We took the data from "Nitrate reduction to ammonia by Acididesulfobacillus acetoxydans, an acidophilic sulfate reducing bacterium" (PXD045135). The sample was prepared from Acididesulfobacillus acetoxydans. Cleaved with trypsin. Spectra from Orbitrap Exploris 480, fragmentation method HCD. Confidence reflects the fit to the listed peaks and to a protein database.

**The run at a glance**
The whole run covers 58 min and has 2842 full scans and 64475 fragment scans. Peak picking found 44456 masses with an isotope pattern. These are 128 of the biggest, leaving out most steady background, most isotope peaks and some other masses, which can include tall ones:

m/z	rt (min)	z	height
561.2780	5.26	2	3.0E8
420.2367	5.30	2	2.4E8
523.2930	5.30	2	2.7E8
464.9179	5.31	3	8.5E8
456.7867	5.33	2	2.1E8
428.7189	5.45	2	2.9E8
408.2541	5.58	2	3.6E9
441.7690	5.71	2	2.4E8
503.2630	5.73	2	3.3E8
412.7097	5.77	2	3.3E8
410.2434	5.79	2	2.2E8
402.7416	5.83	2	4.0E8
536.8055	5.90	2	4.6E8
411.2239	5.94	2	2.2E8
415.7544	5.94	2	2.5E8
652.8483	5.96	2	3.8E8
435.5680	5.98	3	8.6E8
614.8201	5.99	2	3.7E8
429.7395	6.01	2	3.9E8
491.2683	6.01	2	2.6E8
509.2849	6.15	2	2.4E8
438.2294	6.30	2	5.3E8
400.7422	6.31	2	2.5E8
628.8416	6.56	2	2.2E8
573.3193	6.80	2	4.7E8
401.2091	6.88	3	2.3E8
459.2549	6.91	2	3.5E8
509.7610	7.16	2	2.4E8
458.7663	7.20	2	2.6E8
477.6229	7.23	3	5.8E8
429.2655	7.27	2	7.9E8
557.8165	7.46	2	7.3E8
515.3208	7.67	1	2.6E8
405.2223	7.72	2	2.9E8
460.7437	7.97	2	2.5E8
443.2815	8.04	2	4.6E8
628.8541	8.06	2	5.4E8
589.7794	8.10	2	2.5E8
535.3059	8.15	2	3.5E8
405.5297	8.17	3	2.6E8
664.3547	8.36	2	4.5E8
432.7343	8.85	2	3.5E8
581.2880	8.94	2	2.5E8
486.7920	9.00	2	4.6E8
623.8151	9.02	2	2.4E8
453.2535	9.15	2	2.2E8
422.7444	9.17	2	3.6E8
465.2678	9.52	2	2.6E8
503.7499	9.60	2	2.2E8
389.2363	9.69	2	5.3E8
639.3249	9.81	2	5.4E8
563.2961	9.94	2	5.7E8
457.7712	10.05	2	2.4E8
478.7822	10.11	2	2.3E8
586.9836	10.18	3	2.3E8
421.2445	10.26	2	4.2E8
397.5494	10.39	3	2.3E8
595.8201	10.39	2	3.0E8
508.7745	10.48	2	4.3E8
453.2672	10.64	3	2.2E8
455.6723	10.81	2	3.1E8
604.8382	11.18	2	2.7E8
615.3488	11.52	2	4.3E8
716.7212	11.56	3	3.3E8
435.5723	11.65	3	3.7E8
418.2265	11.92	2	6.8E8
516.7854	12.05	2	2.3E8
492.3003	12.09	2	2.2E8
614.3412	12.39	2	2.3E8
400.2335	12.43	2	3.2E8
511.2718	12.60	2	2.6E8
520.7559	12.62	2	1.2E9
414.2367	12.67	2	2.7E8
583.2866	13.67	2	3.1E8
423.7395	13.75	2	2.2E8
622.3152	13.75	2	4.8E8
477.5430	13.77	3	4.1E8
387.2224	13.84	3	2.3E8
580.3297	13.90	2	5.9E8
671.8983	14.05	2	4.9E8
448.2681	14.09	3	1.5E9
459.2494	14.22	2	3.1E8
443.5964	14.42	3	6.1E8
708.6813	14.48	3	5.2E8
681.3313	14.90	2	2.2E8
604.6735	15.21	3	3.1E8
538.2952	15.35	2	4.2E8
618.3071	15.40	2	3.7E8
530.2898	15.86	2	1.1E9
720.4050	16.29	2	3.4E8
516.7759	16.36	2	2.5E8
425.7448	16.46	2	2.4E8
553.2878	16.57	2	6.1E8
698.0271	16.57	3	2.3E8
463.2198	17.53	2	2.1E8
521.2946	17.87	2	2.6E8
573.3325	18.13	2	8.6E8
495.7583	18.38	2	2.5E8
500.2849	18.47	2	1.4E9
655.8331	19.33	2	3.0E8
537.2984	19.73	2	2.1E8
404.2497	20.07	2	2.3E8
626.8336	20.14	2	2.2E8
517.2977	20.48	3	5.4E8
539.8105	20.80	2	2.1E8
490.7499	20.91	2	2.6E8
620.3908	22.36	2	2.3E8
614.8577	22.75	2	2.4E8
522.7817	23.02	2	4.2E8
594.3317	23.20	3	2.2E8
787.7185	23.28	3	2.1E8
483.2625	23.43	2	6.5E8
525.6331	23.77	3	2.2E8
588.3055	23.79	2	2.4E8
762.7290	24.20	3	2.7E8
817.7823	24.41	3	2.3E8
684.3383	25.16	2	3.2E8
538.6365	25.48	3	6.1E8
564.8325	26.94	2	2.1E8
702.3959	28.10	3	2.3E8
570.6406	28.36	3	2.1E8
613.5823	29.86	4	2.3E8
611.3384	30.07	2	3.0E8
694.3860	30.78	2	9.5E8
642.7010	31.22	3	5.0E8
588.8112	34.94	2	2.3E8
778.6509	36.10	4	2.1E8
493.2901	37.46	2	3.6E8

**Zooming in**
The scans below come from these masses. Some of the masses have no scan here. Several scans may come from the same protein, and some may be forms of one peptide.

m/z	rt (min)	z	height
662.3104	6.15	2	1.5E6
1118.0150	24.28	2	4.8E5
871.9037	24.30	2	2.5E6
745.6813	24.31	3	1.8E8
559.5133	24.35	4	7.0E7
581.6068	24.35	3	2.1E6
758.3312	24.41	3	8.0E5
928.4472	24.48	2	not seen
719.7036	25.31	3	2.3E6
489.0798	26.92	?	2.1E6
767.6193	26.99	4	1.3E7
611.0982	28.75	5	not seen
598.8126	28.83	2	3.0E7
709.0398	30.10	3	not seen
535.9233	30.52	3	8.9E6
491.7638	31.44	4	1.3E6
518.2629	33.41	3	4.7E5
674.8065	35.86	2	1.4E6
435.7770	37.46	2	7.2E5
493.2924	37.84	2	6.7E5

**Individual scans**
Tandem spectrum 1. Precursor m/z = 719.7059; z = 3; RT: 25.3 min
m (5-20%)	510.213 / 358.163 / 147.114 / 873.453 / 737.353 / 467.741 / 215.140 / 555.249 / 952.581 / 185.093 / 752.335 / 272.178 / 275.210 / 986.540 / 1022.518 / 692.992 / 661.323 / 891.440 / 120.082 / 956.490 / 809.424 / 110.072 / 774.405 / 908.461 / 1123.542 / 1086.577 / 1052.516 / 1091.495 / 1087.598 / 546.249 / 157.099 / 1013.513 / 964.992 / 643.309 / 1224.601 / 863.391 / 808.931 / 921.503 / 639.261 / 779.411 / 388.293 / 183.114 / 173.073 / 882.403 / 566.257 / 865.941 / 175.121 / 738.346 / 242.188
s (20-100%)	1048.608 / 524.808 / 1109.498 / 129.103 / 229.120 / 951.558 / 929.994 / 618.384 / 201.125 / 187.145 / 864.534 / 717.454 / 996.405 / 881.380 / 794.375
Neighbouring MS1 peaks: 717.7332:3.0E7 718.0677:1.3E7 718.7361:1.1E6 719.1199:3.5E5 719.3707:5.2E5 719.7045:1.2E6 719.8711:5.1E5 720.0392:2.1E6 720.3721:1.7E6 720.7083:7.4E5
Fragment assignments:
147.11,y1 +K
275.21,y2 +K
388.29,y3 +I
618.38,y5 +TE
717.45,y6 +V
864.53,y7 +F
951.56,y8 +S
1048.61,y9 +P
524.81,y9(2+)
779.41,y13(2+)
964.99,y16(2+) +ELE
1022.52,y17(2+) +D
229.12,b2 +LD
358.16,b3 +E
737.35,b6 +LEH
794.38,b7 +G
1109.50,b9 +PW[Dioxidation]
555.25,b9(2+)
129.10,y1-H2O
956.49,y16-NH3(2+)
1013.51,y17-H2O(2+)
1091.50,b9-H2O
546.25,b9-H2O(2+)
201.13,a2
157.10,int PS-CO
185.09,int PS
242.19,int IK
510.21,int HGPW[Dioxidation]
661.32,int PSFVTE
110.07,H immonium
120.08,F immonium
Suggested sequence: LDELEHGPW[Dioxidation]PSFVTEIKK
Match probability: 90%
Also possible: nothing close

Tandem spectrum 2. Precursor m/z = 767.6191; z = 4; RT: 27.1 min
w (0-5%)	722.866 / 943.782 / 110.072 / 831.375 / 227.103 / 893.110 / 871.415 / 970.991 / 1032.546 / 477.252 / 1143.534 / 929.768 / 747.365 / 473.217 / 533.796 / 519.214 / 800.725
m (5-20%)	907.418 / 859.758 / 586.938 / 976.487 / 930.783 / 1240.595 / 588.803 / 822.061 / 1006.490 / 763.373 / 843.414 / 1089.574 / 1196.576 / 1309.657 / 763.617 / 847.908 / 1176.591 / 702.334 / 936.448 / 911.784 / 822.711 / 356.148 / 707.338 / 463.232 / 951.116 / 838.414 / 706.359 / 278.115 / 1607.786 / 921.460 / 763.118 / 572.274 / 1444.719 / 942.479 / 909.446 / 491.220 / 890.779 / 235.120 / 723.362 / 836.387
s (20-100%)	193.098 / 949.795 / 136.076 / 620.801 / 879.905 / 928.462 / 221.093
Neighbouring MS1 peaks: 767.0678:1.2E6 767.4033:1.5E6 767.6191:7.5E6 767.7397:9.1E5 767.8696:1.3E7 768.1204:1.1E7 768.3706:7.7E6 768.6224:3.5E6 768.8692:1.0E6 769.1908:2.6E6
Fragment assignments:
707.34,y5
836.39,y6 +E
907.42,y7 +A
1006.49,y8 +V
1143.53,y9 +H
572.27,y9(2+)
1240.60,y10 +P
620.80,y10(2+)
702.33,y11(2+) +Y
831.38,y13(2+) +EE
879.91,y14(2+) +P
586.94,y14(3+)
936.45,y15(2+) +L
822.06,y20(3+)
859.76,y21(3+) +I
911.78,y23(3+) +GV
930.78,y24(3+) +G
949.80,y25(3+) +G
221.09,b2 +GY
278.12,b3 +G
491.22,b6 +GGV
1196.58,b12
1309.66,b13 +L
843.41,y7-CH4SO
942.48,y8-CH4SO
1176.59,y10-CH4SO
588.80,y10-CH4SO(2+)
847.91,y14-CH4SO(2+)
473.22,b6-H2O
193.10,a2
463.23,a6
763.12,parent-H2O(4+)
763.37,parent-NH3(4+)
227.10,int PE
235.12,int PH
356.15,int PEE
519.21,int PEEY
110.07,H immonium
136.08,Y immonium
763.62,parent-NH3(4+) 13C
Suggested sequence: GYGGGVIGRYTDLPEEYPHVAEFHTM[Oxidation]R
Match probability: 99%
Also possible: nothing close

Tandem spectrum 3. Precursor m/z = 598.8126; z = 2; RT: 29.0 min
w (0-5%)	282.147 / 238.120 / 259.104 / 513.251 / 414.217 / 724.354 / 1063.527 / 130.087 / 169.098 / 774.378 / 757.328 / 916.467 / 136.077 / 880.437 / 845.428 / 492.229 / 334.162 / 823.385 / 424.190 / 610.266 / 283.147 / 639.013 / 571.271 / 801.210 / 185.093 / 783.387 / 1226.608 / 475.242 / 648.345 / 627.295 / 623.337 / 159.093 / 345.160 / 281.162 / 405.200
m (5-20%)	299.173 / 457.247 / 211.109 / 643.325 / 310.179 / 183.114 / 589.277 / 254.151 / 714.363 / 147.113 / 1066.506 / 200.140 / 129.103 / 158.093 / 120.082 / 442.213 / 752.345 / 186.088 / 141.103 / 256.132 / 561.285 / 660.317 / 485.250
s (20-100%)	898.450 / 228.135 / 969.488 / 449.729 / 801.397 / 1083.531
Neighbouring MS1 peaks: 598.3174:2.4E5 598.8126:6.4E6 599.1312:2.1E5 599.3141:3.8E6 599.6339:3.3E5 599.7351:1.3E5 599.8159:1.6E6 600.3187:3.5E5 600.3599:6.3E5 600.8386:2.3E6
Fragment assignments:
147.11,y1 +K
310.18,y2 +Y
457.25,y3 +F
643.33,y4 +W
714.36,y5 +A
801.40,y6 +S
898.45,y7 +P
449.73,y7(2+)
969.49,y8 +A
485.25,y8(2+)
1083.53,y9 +N
228.14,b2 +IN
299.17,b3 +A
129.10,y1-H2O
130.09,y1-NH3
783.39,y6-H2O
880.44,y7-H2O
1066.51,y9-NH3
211.11,b2-NH3
281.16,b3-H2O
282.15,b3-NH3
200.14,a2
141.10,int AP-CO
158.09,int NA-CO
169.10,int AP
185.09,int PS
186.09,int NA
238.12,int APS-H2O
256.13,int APS
345.16,int SAW
442.21,int PSAW
492.23,int SAWF
589.28,int PSAWF
752.35,int PSAWFY
120.08,F immonium
136.08,Y immonium
159.09,W immonium
Suggested sequence: INAPSAWFYK
Match probability: 99%
Also possible: nothing close
Apparently also in the isolation window: SNGIPTYFAADIAYHR, 3+, precursor 599.30. Ions: b3 259.10, y3 475.24, y7 845.43, y8 916.47, y10 1226.61

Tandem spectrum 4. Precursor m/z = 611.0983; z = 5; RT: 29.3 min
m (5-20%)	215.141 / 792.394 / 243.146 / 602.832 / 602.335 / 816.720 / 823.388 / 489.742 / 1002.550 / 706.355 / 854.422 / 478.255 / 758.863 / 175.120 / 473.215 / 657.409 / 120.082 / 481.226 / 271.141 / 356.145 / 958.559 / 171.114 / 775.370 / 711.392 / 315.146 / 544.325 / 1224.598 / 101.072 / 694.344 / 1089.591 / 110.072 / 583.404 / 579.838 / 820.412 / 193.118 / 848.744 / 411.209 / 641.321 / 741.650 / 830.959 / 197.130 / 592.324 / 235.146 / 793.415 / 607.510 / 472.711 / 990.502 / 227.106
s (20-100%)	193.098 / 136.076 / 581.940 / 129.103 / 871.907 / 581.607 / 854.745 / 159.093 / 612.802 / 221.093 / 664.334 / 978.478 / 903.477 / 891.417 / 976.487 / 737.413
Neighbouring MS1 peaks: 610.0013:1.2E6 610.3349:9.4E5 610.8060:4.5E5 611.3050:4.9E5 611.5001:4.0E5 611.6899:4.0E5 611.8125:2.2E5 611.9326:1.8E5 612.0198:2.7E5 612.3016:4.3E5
Against scan 2, the neutral mass is about 15.99 Da lighter. Recurring here: that scan's b2. Shifted by that mass, divided by the ion's charge: that scan's y7 to 891.42, y8 to 990.50, y10 to 1224.60, y10(2+) to 612.80, y11(2+) to 694.34.
Fragment assignments:
175.12,y1 +R
891.42,y7
990.50,y8 +V
1224.60,y10 +PH
612.80,y10(2+)
694.34,y11(2+) +Y
758.86,y12(2+) +E
823.39,y13(2+) +E
871.91,y14(2+) +P
581.61,y14(3+)
816.72,y20(3+)
854.42,y21(3+) +I
221.09,b2 +GY
473.22,b6-H2O
193.10,a2
171.11,int IG
227.11,int PE
271.14,int GGGV
356.15,int PEE
110.07,H immonium
120.08,F immonium
136.08,Y immonium
581.94,y14(3+) 13C
Suggested sequence: GYGGGVIGRYTDLPEEYPHVAEFHTMR
Match probability: 90%
Also possible: nothing close
Apparently also in the isolation window: GYVDMLQIGAR, 2+, precursor 611.82. Ions: y5 544.33, y6 657.41, y8 903.48, y9 1002.55

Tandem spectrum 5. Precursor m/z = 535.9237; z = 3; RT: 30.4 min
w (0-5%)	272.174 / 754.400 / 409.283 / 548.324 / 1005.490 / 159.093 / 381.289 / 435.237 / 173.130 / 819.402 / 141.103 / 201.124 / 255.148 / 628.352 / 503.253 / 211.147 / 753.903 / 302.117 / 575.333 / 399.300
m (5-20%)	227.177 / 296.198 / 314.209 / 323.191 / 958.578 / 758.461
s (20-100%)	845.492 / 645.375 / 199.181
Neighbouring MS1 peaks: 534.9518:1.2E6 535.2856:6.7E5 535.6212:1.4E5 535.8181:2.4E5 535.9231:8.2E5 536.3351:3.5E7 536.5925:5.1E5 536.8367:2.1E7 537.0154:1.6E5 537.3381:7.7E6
Fragment assignments:
575.33,y5
819.40,y7 +DE
1005.49,y8 +W
272.17,a2
159.09,W immonium
Suggested sequence: IWDWWDENGKTR
Match probability: 90%
Also possible: nothing close
Apparently also in the isolation window: IISLPLYPR, 2+, precursor 536.34. Ions: b2 227.18, b3 314.21, y3 435.24, y5 645.38, y6 758.46, y7 845.49, y8 958.58

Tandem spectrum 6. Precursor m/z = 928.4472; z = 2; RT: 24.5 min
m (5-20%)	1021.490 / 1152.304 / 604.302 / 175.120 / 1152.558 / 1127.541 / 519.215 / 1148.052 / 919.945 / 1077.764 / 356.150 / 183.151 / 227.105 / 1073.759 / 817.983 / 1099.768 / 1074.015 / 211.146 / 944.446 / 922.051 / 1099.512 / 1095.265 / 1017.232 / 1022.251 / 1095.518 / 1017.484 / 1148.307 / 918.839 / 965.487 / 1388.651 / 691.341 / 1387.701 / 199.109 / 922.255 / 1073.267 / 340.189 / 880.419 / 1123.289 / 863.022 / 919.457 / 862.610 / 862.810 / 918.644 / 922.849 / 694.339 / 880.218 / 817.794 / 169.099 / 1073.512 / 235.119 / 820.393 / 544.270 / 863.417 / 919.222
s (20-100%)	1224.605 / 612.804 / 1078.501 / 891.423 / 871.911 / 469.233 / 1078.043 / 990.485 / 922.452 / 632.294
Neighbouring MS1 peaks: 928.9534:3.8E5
Relative to scan 4, this peptide measures about 1195.58 Da lighter. The peaks in common include that scan's y1, y7, y8, y10, y10(2+), y11(2+) and y14(2+).
Fragment assignments:
175.12,y1 +R
544.27,y4 +HTM
691.34,y5 +F
820.39,y6 +E
891.42,y7 +A
990.49,y8 +V
1127.54,y9 +H
1224.61,y10 +P
612.80,y10(2+)
694.34,y11(2+) +Y
871.91,y14(2+) +PEE
211.15,b2 +LP
340.19,b3 +E
469.23,b4 +E
632.29,b5 +Y
965.49,b8 +PHV
183.15,a2
604.30,a5
919.46,parent-H2O(2+)
919.95,parent-NH3(2+)
199.11,int PE-CO
227.11,int PE
235.12,int PH
356.15,int PEE
519.22,int PEEY
Suggested sequence: LPEEYPHVAEFHTMR
Match probability: 99%
Also possible: nothing close

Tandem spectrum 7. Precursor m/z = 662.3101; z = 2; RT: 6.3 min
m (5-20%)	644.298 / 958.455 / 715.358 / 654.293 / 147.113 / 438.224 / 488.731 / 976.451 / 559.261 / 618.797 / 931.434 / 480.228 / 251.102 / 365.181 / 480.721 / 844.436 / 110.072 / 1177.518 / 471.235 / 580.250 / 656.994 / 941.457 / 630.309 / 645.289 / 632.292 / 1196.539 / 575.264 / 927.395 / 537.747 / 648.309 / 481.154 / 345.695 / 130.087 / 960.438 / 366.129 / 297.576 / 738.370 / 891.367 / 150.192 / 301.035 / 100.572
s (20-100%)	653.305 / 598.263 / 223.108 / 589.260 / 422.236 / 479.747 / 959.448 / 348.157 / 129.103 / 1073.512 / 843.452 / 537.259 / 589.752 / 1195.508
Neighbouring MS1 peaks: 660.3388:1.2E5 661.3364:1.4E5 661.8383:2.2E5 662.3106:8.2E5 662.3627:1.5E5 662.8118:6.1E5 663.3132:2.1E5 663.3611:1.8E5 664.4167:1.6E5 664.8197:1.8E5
Fragment assignments:
147.11,y1 +K
365.18,y2 +W[Dioxidation]
559.26,y4 +GH
715.36,y5 +R
843.45,y6 +K
422.24,y6(2+)
479.75,y7(2+) +D
1073.51,y8 +D
537.26,y8(2+)
618.80,y9(2+) +Y
251.10,b2 +SY
366.13,b3 +D
481.15,b4 +D
959.45,b8
480.23,b8(2+)
1177.52,b9 +W[Dioxidation]
589.26,b9(2+)
129.10,y1-H2O
130.09,y1-NH3
348.16,y2-NH3
941.46,y7-NH3
471.24,y7-NH3(2+)
580.25,b9-H2O(2+)
223.11,a2
931.43,a8
653.31,parent-H2O(2+)
110.07,H immonium
Suggested sequence: SYDDKRGHW[Dioxidation]K
Match probability: 90%
Also possible: nothing close

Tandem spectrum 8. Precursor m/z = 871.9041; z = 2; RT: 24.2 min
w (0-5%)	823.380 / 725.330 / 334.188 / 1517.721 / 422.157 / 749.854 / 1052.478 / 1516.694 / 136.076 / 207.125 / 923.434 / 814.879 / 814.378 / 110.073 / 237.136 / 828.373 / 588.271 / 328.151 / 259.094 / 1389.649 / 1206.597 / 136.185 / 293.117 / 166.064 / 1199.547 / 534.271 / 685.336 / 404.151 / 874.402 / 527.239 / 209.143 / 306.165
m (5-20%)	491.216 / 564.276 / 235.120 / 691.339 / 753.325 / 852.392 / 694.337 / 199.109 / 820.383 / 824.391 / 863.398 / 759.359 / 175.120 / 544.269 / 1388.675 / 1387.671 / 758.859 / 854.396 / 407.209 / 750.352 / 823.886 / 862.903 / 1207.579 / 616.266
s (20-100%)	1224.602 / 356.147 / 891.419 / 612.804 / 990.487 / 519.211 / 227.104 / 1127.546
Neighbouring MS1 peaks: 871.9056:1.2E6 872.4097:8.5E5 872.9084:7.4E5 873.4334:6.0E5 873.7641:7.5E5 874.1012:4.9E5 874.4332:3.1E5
Compared with scan 6, this peptide measures about 113.09 Da lighter. Shared peaks include scan 6's y5, y6, y7, y8, y9, y10, y10(2+) and y11(2+). Shifted by that mass: that scan's b3 to 227.10 (b2 here), b4 to 356.15 (b3 here), b5 to 519.21 (b4 here), b8 to 852.39 (b7 here).
Fragment assignments:
175.12,y1 +R
306.17,y2 +M
407.21,y3 +T
544.27,y4 +H
691.34,y5 +F
820.38,y6 +E
891.42,y7 +A
990.49,y8 +V
1127.55,y9 +H
564.28,y9(2+)
1224.60,y10 +P
612.80,y10(2+)
1387.67,y11 +Y
694.34,y11(2+)
758.86,y12(2+) +E
823.38,y13(2+) +E
227.10,b2 +PE
356.15,b3 +E
519.21,b4 +Y
616.27,b5 +P
753.33,b6 +H
852.39,b7 +V
923.43,b8 +A
1052.48,b9 +E
1199.55,b10 +F
527.24,y4-NH3
1206.60,y10-H2O
1207.58,y10-NH3
685.34,y11-H2O(2+)
749.85,y12-H2O(2+)
750.35,y12-NH3(2+)
814.38,y13-H2O(2+)
199.11,a2
328.15,a3
491.22,a4
588.27,a5
725.33,a6
862.90,parent-H2O(2+)
863.40,parent-NH3(2+)
207.13,int PH-CO
209.14,int HV-CO
235.12,int PH
237.14,int HV
259.09,int EE
293.12,int EY
334.19,int PHV
404.15,int EEY-H2O
422.16,int EEY
534.27,int PHVAE
110.07,H immonium
136.08,Y immonium
759.36,y12(2+) 13C
814.88,y13-H2O(2+) 13C
823.89,y13(2+) 13C
824.39,y13(2+) 13C2
1388.68,y11 13C
Suggested sequence: PEEYPHVAEFHTMR
Match probability: 99%
Also possible: nothing close

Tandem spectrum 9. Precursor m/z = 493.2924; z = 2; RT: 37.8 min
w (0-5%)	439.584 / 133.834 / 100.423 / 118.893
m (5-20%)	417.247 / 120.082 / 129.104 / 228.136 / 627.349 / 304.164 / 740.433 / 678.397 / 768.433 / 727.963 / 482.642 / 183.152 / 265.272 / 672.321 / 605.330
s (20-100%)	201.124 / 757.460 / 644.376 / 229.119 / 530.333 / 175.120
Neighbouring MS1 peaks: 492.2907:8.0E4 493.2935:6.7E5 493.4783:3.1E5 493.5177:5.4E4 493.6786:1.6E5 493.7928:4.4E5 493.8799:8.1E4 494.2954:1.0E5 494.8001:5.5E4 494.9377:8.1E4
Fragment assignments:
175.12,y1 +R
304.16,y2 +E
417.25,y3 +L
530.33,y4 +L
644.38,y5 +N
757.46,y6 +L
229.12,b2 +DL
627.35,y5-NH3
740.43,y6-NH3
201.12,a2
228.14,int LN
Suggested sequence: DLLNLLER
Match probability: 99%
Also possible: nothing close

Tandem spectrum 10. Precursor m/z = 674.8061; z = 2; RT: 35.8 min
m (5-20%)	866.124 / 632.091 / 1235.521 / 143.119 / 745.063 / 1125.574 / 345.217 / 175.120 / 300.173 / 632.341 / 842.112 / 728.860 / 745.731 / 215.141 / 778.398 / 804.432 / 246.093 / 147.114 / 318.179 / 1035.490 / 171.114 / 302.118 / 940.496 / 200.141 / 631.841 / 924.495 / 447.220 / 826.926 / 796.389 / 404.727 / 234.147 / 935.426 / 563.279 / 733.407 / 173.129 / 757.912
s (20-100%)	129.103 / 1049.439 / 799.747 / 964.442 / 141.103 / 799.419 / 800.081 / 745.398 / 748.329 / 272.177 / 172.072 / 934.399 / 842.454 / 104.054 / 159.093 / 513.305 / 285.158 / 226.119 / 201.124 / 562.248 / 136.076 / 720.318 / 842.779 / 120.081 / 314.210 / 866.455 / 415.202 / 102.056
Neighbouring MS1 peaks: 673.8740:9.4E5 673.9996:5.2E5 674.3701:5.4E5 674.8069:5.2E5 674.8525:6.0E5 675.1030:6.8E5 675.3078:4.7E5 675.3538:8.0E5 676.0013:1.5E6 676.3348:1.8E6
Relative to scan 5, this peptide measures about 257.15 Da lighter. Moved by the same mass: scan 5's y5 to 318.18 (y3 here), y7 to 562.25 (y5 here), y8 to 748.33 (y6 here).
Fragment assignments:
147.11,y1 +K
318.18,y3 +NG
447.22,y4 +E
562.25,y5 +D
748.33,y6 +W
934.40,y7 +W
1049.44,y8 +D
1235.52,y9 +W
300.17,b2 +IW
415.20,b3 +D
129.10,y1-H2O
272.18,a2
102.06,E immonium
159.09,W immonium
Suggested sequence: IWDWWDENGK
Match probability: 99%
Also possible: nothing close

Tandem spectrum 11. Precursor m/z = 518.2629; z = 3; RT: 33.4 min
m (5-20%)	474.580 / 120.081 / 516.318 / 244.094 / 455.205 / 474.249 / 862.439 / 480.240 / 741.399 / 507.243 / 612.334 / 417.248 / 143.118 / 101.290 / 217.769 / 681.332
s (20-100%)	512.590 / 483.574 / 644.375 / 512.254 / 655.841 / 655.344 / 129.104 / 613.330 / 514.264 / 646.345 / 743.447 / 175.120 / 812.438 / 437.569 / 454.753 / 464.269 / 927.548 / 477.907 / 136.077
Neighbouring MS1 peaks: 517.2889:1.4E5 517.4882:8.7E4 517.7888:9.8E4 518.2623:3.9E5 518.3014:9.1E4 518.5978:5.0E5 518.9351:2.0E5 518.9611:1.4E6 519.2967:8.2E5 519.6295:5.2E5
Fragment assignments:
175.12,y1 +R
417.25,y3 +LE
644.38,y5 +NL
655.34,y11(2+)
244.09,b2 +NE
455.21,b8(2+)
646.35,y11-H2O(2+)
512.59,parent-NH3(3+)
655.84,y11(2+) 13C
Suggested sequence: NESAKDLLNLLER with a calcium ion in place of two protons (+37.947 Da) (unlocalised)
Match probability: 40%
Also possible: nothing close

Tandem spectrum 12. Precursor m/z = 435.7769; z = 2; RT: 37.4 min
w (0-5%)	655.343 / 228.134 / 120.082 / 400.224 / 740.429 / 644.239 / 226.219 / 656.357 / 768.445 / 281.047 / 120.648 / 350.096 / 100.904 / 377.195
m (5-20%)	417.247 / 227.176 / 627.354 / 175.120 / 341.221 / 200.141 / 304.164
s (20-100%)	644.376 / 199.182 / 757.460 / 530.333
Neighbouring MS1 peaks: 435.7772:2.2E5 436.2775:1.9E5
Compared with scan 9, this peptide measures about 115.03 Da lighter. Shared peaks include that scan's y1, y2, y3, y4, y5 and y6.
Fragment assignments:
175.12,y1 +R
304.16,y2 +E
417.25,y3 +L
530.33,y4 +L
644.38,y5 +N
757.46,y6 +L
227.18,b2 +LL
341.22,b3 +N
400.22,y3-NH3
627.35,y5-NH3
740.43,y6-NH3
199.18,a2
200.14,int LN-CO
228.13,int LN
Suggested sequence: LLNLLER
Match probability: 99%
Also possible: nothing close

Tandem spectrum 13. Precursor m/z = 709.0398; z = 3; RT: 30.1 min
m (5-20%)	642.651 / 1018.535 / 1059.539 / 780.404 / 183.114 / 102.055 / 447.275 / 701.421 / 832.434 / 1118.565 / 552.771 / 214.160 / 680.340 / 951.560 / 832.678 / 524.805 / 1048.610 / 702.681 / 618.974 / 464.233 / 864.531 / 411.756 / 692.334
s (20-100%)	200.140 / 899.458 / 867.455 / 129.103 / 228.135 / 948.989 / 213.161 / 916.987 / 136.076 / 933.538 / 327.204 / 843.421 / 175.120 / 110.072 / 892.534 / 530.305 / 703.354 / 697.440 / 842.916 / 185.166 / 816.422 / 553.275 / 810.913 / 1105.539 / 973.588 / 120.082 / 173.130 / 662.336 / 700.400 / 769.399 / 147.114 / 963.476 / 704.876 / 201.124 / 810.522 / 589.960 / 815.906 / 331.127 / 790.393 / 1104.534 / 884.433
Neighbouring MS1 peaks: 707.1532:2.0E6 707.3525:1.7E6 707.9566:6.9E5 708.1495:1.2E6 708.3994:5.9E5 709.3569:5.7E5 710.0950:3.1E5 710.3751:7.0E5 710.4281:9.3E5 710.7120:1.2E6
Fragment assignments:
175.12,y1 +R
1018.54,y9
704.88,y12(2+) +SRF
769.40,y13(2+) +E
842.92,y14(2+) +M[Oxidation]
899.46,y15(2+) +L
948.99,y16(2+) +V
228.14,b2 +NL
327.20,b3 +V
810.91,y14-CH4SO(2+)
867.46,y15-CH4SO(2+)
916.99,y16-CH4SO(2+)
200.14,a2
102.06,E immonium
120.08,F immonium
843.42,y14(2+) 13C
Suggested sequence: NLVLM[Oxidation]ESRFPSEAQLAFR picked at isotope +1
Match probability: 90%
Also possible: nothing close
Apparently also in the isolation window: TGGDIYIGIVGPVR, 2+, precursor 708.90. Ions: b4 331.13, y7 697.44, y8 810.52, y9 973.59

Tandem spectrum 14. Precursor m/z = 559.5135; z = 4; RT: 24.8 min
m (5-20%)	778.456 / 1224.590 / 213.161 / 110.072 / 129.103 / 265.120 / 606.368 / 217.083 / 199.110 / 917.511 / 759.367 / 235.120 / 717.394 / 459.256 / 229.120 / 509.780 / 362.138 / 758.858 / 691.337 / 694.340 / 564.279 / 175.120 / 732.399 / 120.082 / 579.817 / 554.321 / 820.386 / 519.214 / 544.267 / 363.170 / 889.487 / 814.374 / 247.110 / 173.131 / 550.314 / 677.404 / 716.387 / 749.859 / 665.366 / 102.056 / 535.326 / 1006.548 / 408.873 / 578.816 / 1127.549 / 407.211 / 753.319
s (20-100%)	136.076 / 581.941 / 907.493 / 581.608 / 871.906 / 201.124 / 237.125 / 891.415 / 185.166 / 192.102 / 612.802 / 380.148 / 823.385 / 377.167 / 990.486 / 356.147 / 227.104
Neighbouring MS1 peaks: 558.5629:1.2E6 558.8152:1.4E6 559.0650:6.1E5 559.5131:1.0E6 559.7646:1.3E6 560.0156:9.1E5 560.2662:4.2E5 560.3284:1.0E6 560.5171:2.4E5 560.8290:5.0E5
Compared with scan 6, this peptide measures about 379.15 Da heavier. The peaks in common include scan 6's y6, y7, y8, y9, y10, y10(2+), y11(2+) and y14(2+).
Fragment assignments:
175.12,y1 +R
407.21,y3 +TM
544.27,y4 +H
691.34,y5 +F
820.39,y6 +E
891.42,y7 +A
990.49,y8 +V
1127.55,y9 +H
564.28,y9(2+)
1224.59,y10 +P
612.80,y10(2+)
408.87,y10(3+)
694.34,y11(2+) +Y
758.86,y12(2+) +E
823.39,y13(2+) +E
871.91,y14(2+) +P
581.61,y14(3+)
265.12,b2 +YT
380.15,b3 +D
749.86,y12-H2O(2+)
814.37,y13-H2O(2+)
247.11,b2-H2O
362.14,b3-H2O
237.13,a2
199.11,int PE-CO
201.12,int DL-CO
217.08,int TD
227.10,int PE
229.12,int DL
235.12,int PH
356.15,int PEE
519.21,int PEEY
102.06,E immonium
110.07,H immonium
120.08,F immonium
136.08,Y immonium
581.94,y14(3+) 13C
Suggested sequence: YTDLPEEYPHVAEFHTMR
Match probability: 99%
Also possible: nothing close
Apparently also in the isolation window: LVETAAGFLAK, 2+, precursor 560.33. Ions: b2 213.16, y5 535.33, y6 606.37, y7 677.40, y8 778.46, y9 907.49

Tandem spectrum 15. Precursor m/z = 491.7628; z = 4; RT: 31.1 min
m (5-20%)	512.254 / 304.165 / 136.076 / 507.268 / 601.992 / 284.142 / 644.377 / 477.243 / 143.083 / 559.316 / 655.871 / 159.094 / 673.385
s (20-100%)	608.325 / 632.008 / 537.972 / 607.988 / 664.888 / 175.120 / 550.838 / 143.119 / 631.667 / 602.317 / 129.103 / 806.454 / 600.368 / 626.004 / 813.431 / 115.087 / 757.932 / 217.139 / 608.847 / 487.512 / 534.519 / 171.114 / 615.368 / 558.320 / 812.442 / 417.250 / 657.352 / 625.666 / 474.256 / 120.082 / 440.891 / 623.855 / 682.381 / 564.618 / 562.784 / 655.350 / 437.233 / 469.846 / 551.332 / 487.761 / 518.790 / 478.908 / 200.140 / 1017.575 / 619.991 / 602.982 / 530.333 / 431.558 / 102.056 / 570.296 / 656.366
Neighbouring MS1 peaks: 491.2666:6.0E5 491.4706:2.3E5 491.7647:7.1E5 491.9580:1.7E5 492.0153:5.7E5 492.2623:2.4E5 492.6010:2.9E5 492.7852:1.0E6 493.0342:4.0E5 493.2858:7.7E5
Relative to scan 9, the neutral mass is about 978.45 Da heavier. Shared peaks include that scan's y1, y2, y3, y4 and y5.
Fragment assignments:
175.12,y1 +R
304.17,y2 +E
417.25,y3 +L
530.33,y4 +L
644.38,y5 +N
512.25,y8(2+) +D[Cation:Ca]LL
437.23,y11(3+) +SAK
570.30,y14(3+) +RNE
607.99,y15(3+) +I
631.67,y16(3+) +A
143.08,b2 +AA
655.35,b6
813.43,b8 +SA
440.89,b12(3+)
478.91,b13(3+) +N
115.09,a2
487.51,parent-NH3(4+)
102.06,E immonium
487.76,parent-NH3(4+) 13C
608.33,y15(3+) 13C
Suggested sequence: AAIRNESAKDLLNLLER + a calcium ion in place of two protons (+37.947 Da) (site open)
Match probability: 90%
Also possible: nothing close

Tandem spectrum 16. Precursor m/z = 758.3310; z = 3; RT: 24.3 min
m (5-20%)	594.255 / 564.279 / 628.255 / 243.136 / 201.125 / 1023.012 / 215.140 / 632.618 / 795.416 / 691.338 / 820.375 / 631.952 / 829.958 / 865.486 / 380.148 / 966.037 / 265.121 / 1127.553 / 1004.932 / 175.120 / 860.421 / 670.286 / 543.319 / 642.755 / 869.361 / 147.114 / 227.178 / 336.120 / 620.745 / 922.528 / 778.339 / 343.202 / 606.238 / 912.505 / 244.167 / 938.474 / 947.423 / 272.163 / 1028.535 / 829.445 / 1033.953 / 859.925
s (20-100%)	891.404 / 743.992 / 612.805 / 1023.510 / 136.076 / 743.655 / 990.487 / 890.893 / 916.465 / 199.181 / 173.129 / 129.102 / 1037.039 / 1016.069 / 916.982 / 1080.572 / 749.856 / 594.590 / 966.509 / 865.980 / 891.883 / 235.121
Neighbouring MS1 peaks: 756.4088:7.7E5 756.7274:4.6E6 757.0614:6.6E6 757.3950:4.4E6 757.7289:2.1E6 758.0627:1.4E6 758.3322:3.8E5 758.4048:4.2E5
Relative to scan 14, the neutral mass is about 37.95 Da heavier. The peaks in common include scan 14's b3, y1, y5, y6, y8, y9, y9(2+) and y10(2+).
Fragment assignments:
175.12,y1 +R
691.34,y5
820.38,y6 +E
990.49,y8 +VA
1127.55,y9 +H
564.28,y9(2+)
612.81,y10(2+) +P
947.42,y15(2+)
631.95,y15(3+)
1004.93,y16(2+) +D
265.12,b2 +YT
380.15,b3 +D
749.86,y12-H2O(2+)
136.08,Y immonium
Suggested sequence: YTDLPEEYPHVAEFHTMR, carrying a calcium ion in place of two protons (+37.947 Da) at an undetermined site
Match probability: 90%
Also possible: nothing close

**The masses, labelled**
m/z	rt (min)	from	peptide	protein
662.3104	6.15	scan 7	SYDDKRGHW[Dioxidation]K	Sulfite reductase (NADPH) (A0A8S0W6P1)
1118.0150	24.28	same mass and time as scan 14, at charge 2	YTDLPEEYPHVAEFHTMR	Sulfite reductase (NADPH) (A0A8S0W6P1)
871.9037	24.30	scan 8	PEEYPHVAEFHTMR	Sulfite reductase (NADPH) (A0A8S0W6P1)
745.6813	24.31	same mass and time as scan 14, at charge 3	YTDLPEEYPHVAEFHTMR	Sulfite reductase (NADPH) (A0A8S0W6P1)
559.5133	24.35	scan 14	YTDLPEEYPHVAEFHTMR	Sulfite reductase (NADPH) (A0A8S0W6P1)
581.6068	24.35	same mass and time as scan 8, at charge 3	PEEYPHVAEFHTMR	Sulfite reductase (NADPH) (A0A8S0W6P1)
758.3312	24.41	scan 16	YTDLPEEYPHVAEFHTMR with a calcium ion in place of two protons (+37.947 Da) (unlocalised)	Sulfite reductase (NADPH) (A0A8S0W6P1)
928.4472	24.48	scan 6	LPEEYPHVAEFHTMR	Sulfite reductase (NADPH) (A0A8S0W6P1)
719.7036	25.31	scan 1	LDELEHGPW[Dioxidation]PSFVTEIKK	Sulfite reductase (NADPH) (A0A8S0W6P1)
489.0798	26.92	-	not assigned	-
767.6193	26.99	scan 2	GYGGGVIGRYTDLPEEYPHVAEFHTM[Oxidation]R	Sulfite reductase (NADPH) (A0A8S0W6P1)
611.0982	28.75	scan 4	GYGGGVIGRYTDLPEEYPHVAEFHTMR	Sulfite reductase (NADPH) (A0A8S0W6P1)
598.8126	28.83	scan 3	INAPSAWFYK	Sulfite reductase (NADPH) (A0A8S0W6P1)
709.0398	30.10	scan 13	NLVLM[Oxidation]ESRFPSEAQLAFR picked at isotope +1	CoB--CoM heterodisulfide reductase iron-sulfur subunit D (A0A8S0WE39)
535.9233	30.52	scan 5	IWDWWDENGKTR	Sulfite reductase (NADPH) (A0A8S0W6P1)
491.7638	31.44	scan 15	AAIRNESAKDLLNLLER and a calcium ion in place of two protons (+37.947 Da), position not fixed by the fragments	Sulfite reductase (NADPH) (A0A8S0W6P1)
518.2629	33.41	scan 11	NESAKDLLNLLER with a calcium ion in place of two protons (+37.947 Da) (unlocalised) (only a guess)	Sulfite reductase (NADPH) (A0A8S0W6P1), if the peptide is right
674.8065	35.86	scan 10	IWDWWDENGK	Sulfite reductase (NADPH) (A0A8S0W6P1)
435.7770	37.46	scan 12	LLNLLER	Sulfite reductase (NADPH) (A0A8S0W6P1)
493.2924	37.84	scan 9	DLLNLLER	Sulfite reductase (NADPH) (A0A8S0W6P1)

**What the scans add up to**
- Scans 1, 2, 3, 4, 5, 6, 7, 8, 9, 10, 12, 14, 15 and 16: 12 peptides of Sulfite reductase (NADPH) (DEACI_0668, A0A8S0W6P1). These scans cover residues 9-53, 62-98 and 338-349 of its 395 residues. Scan 11 may belong here too.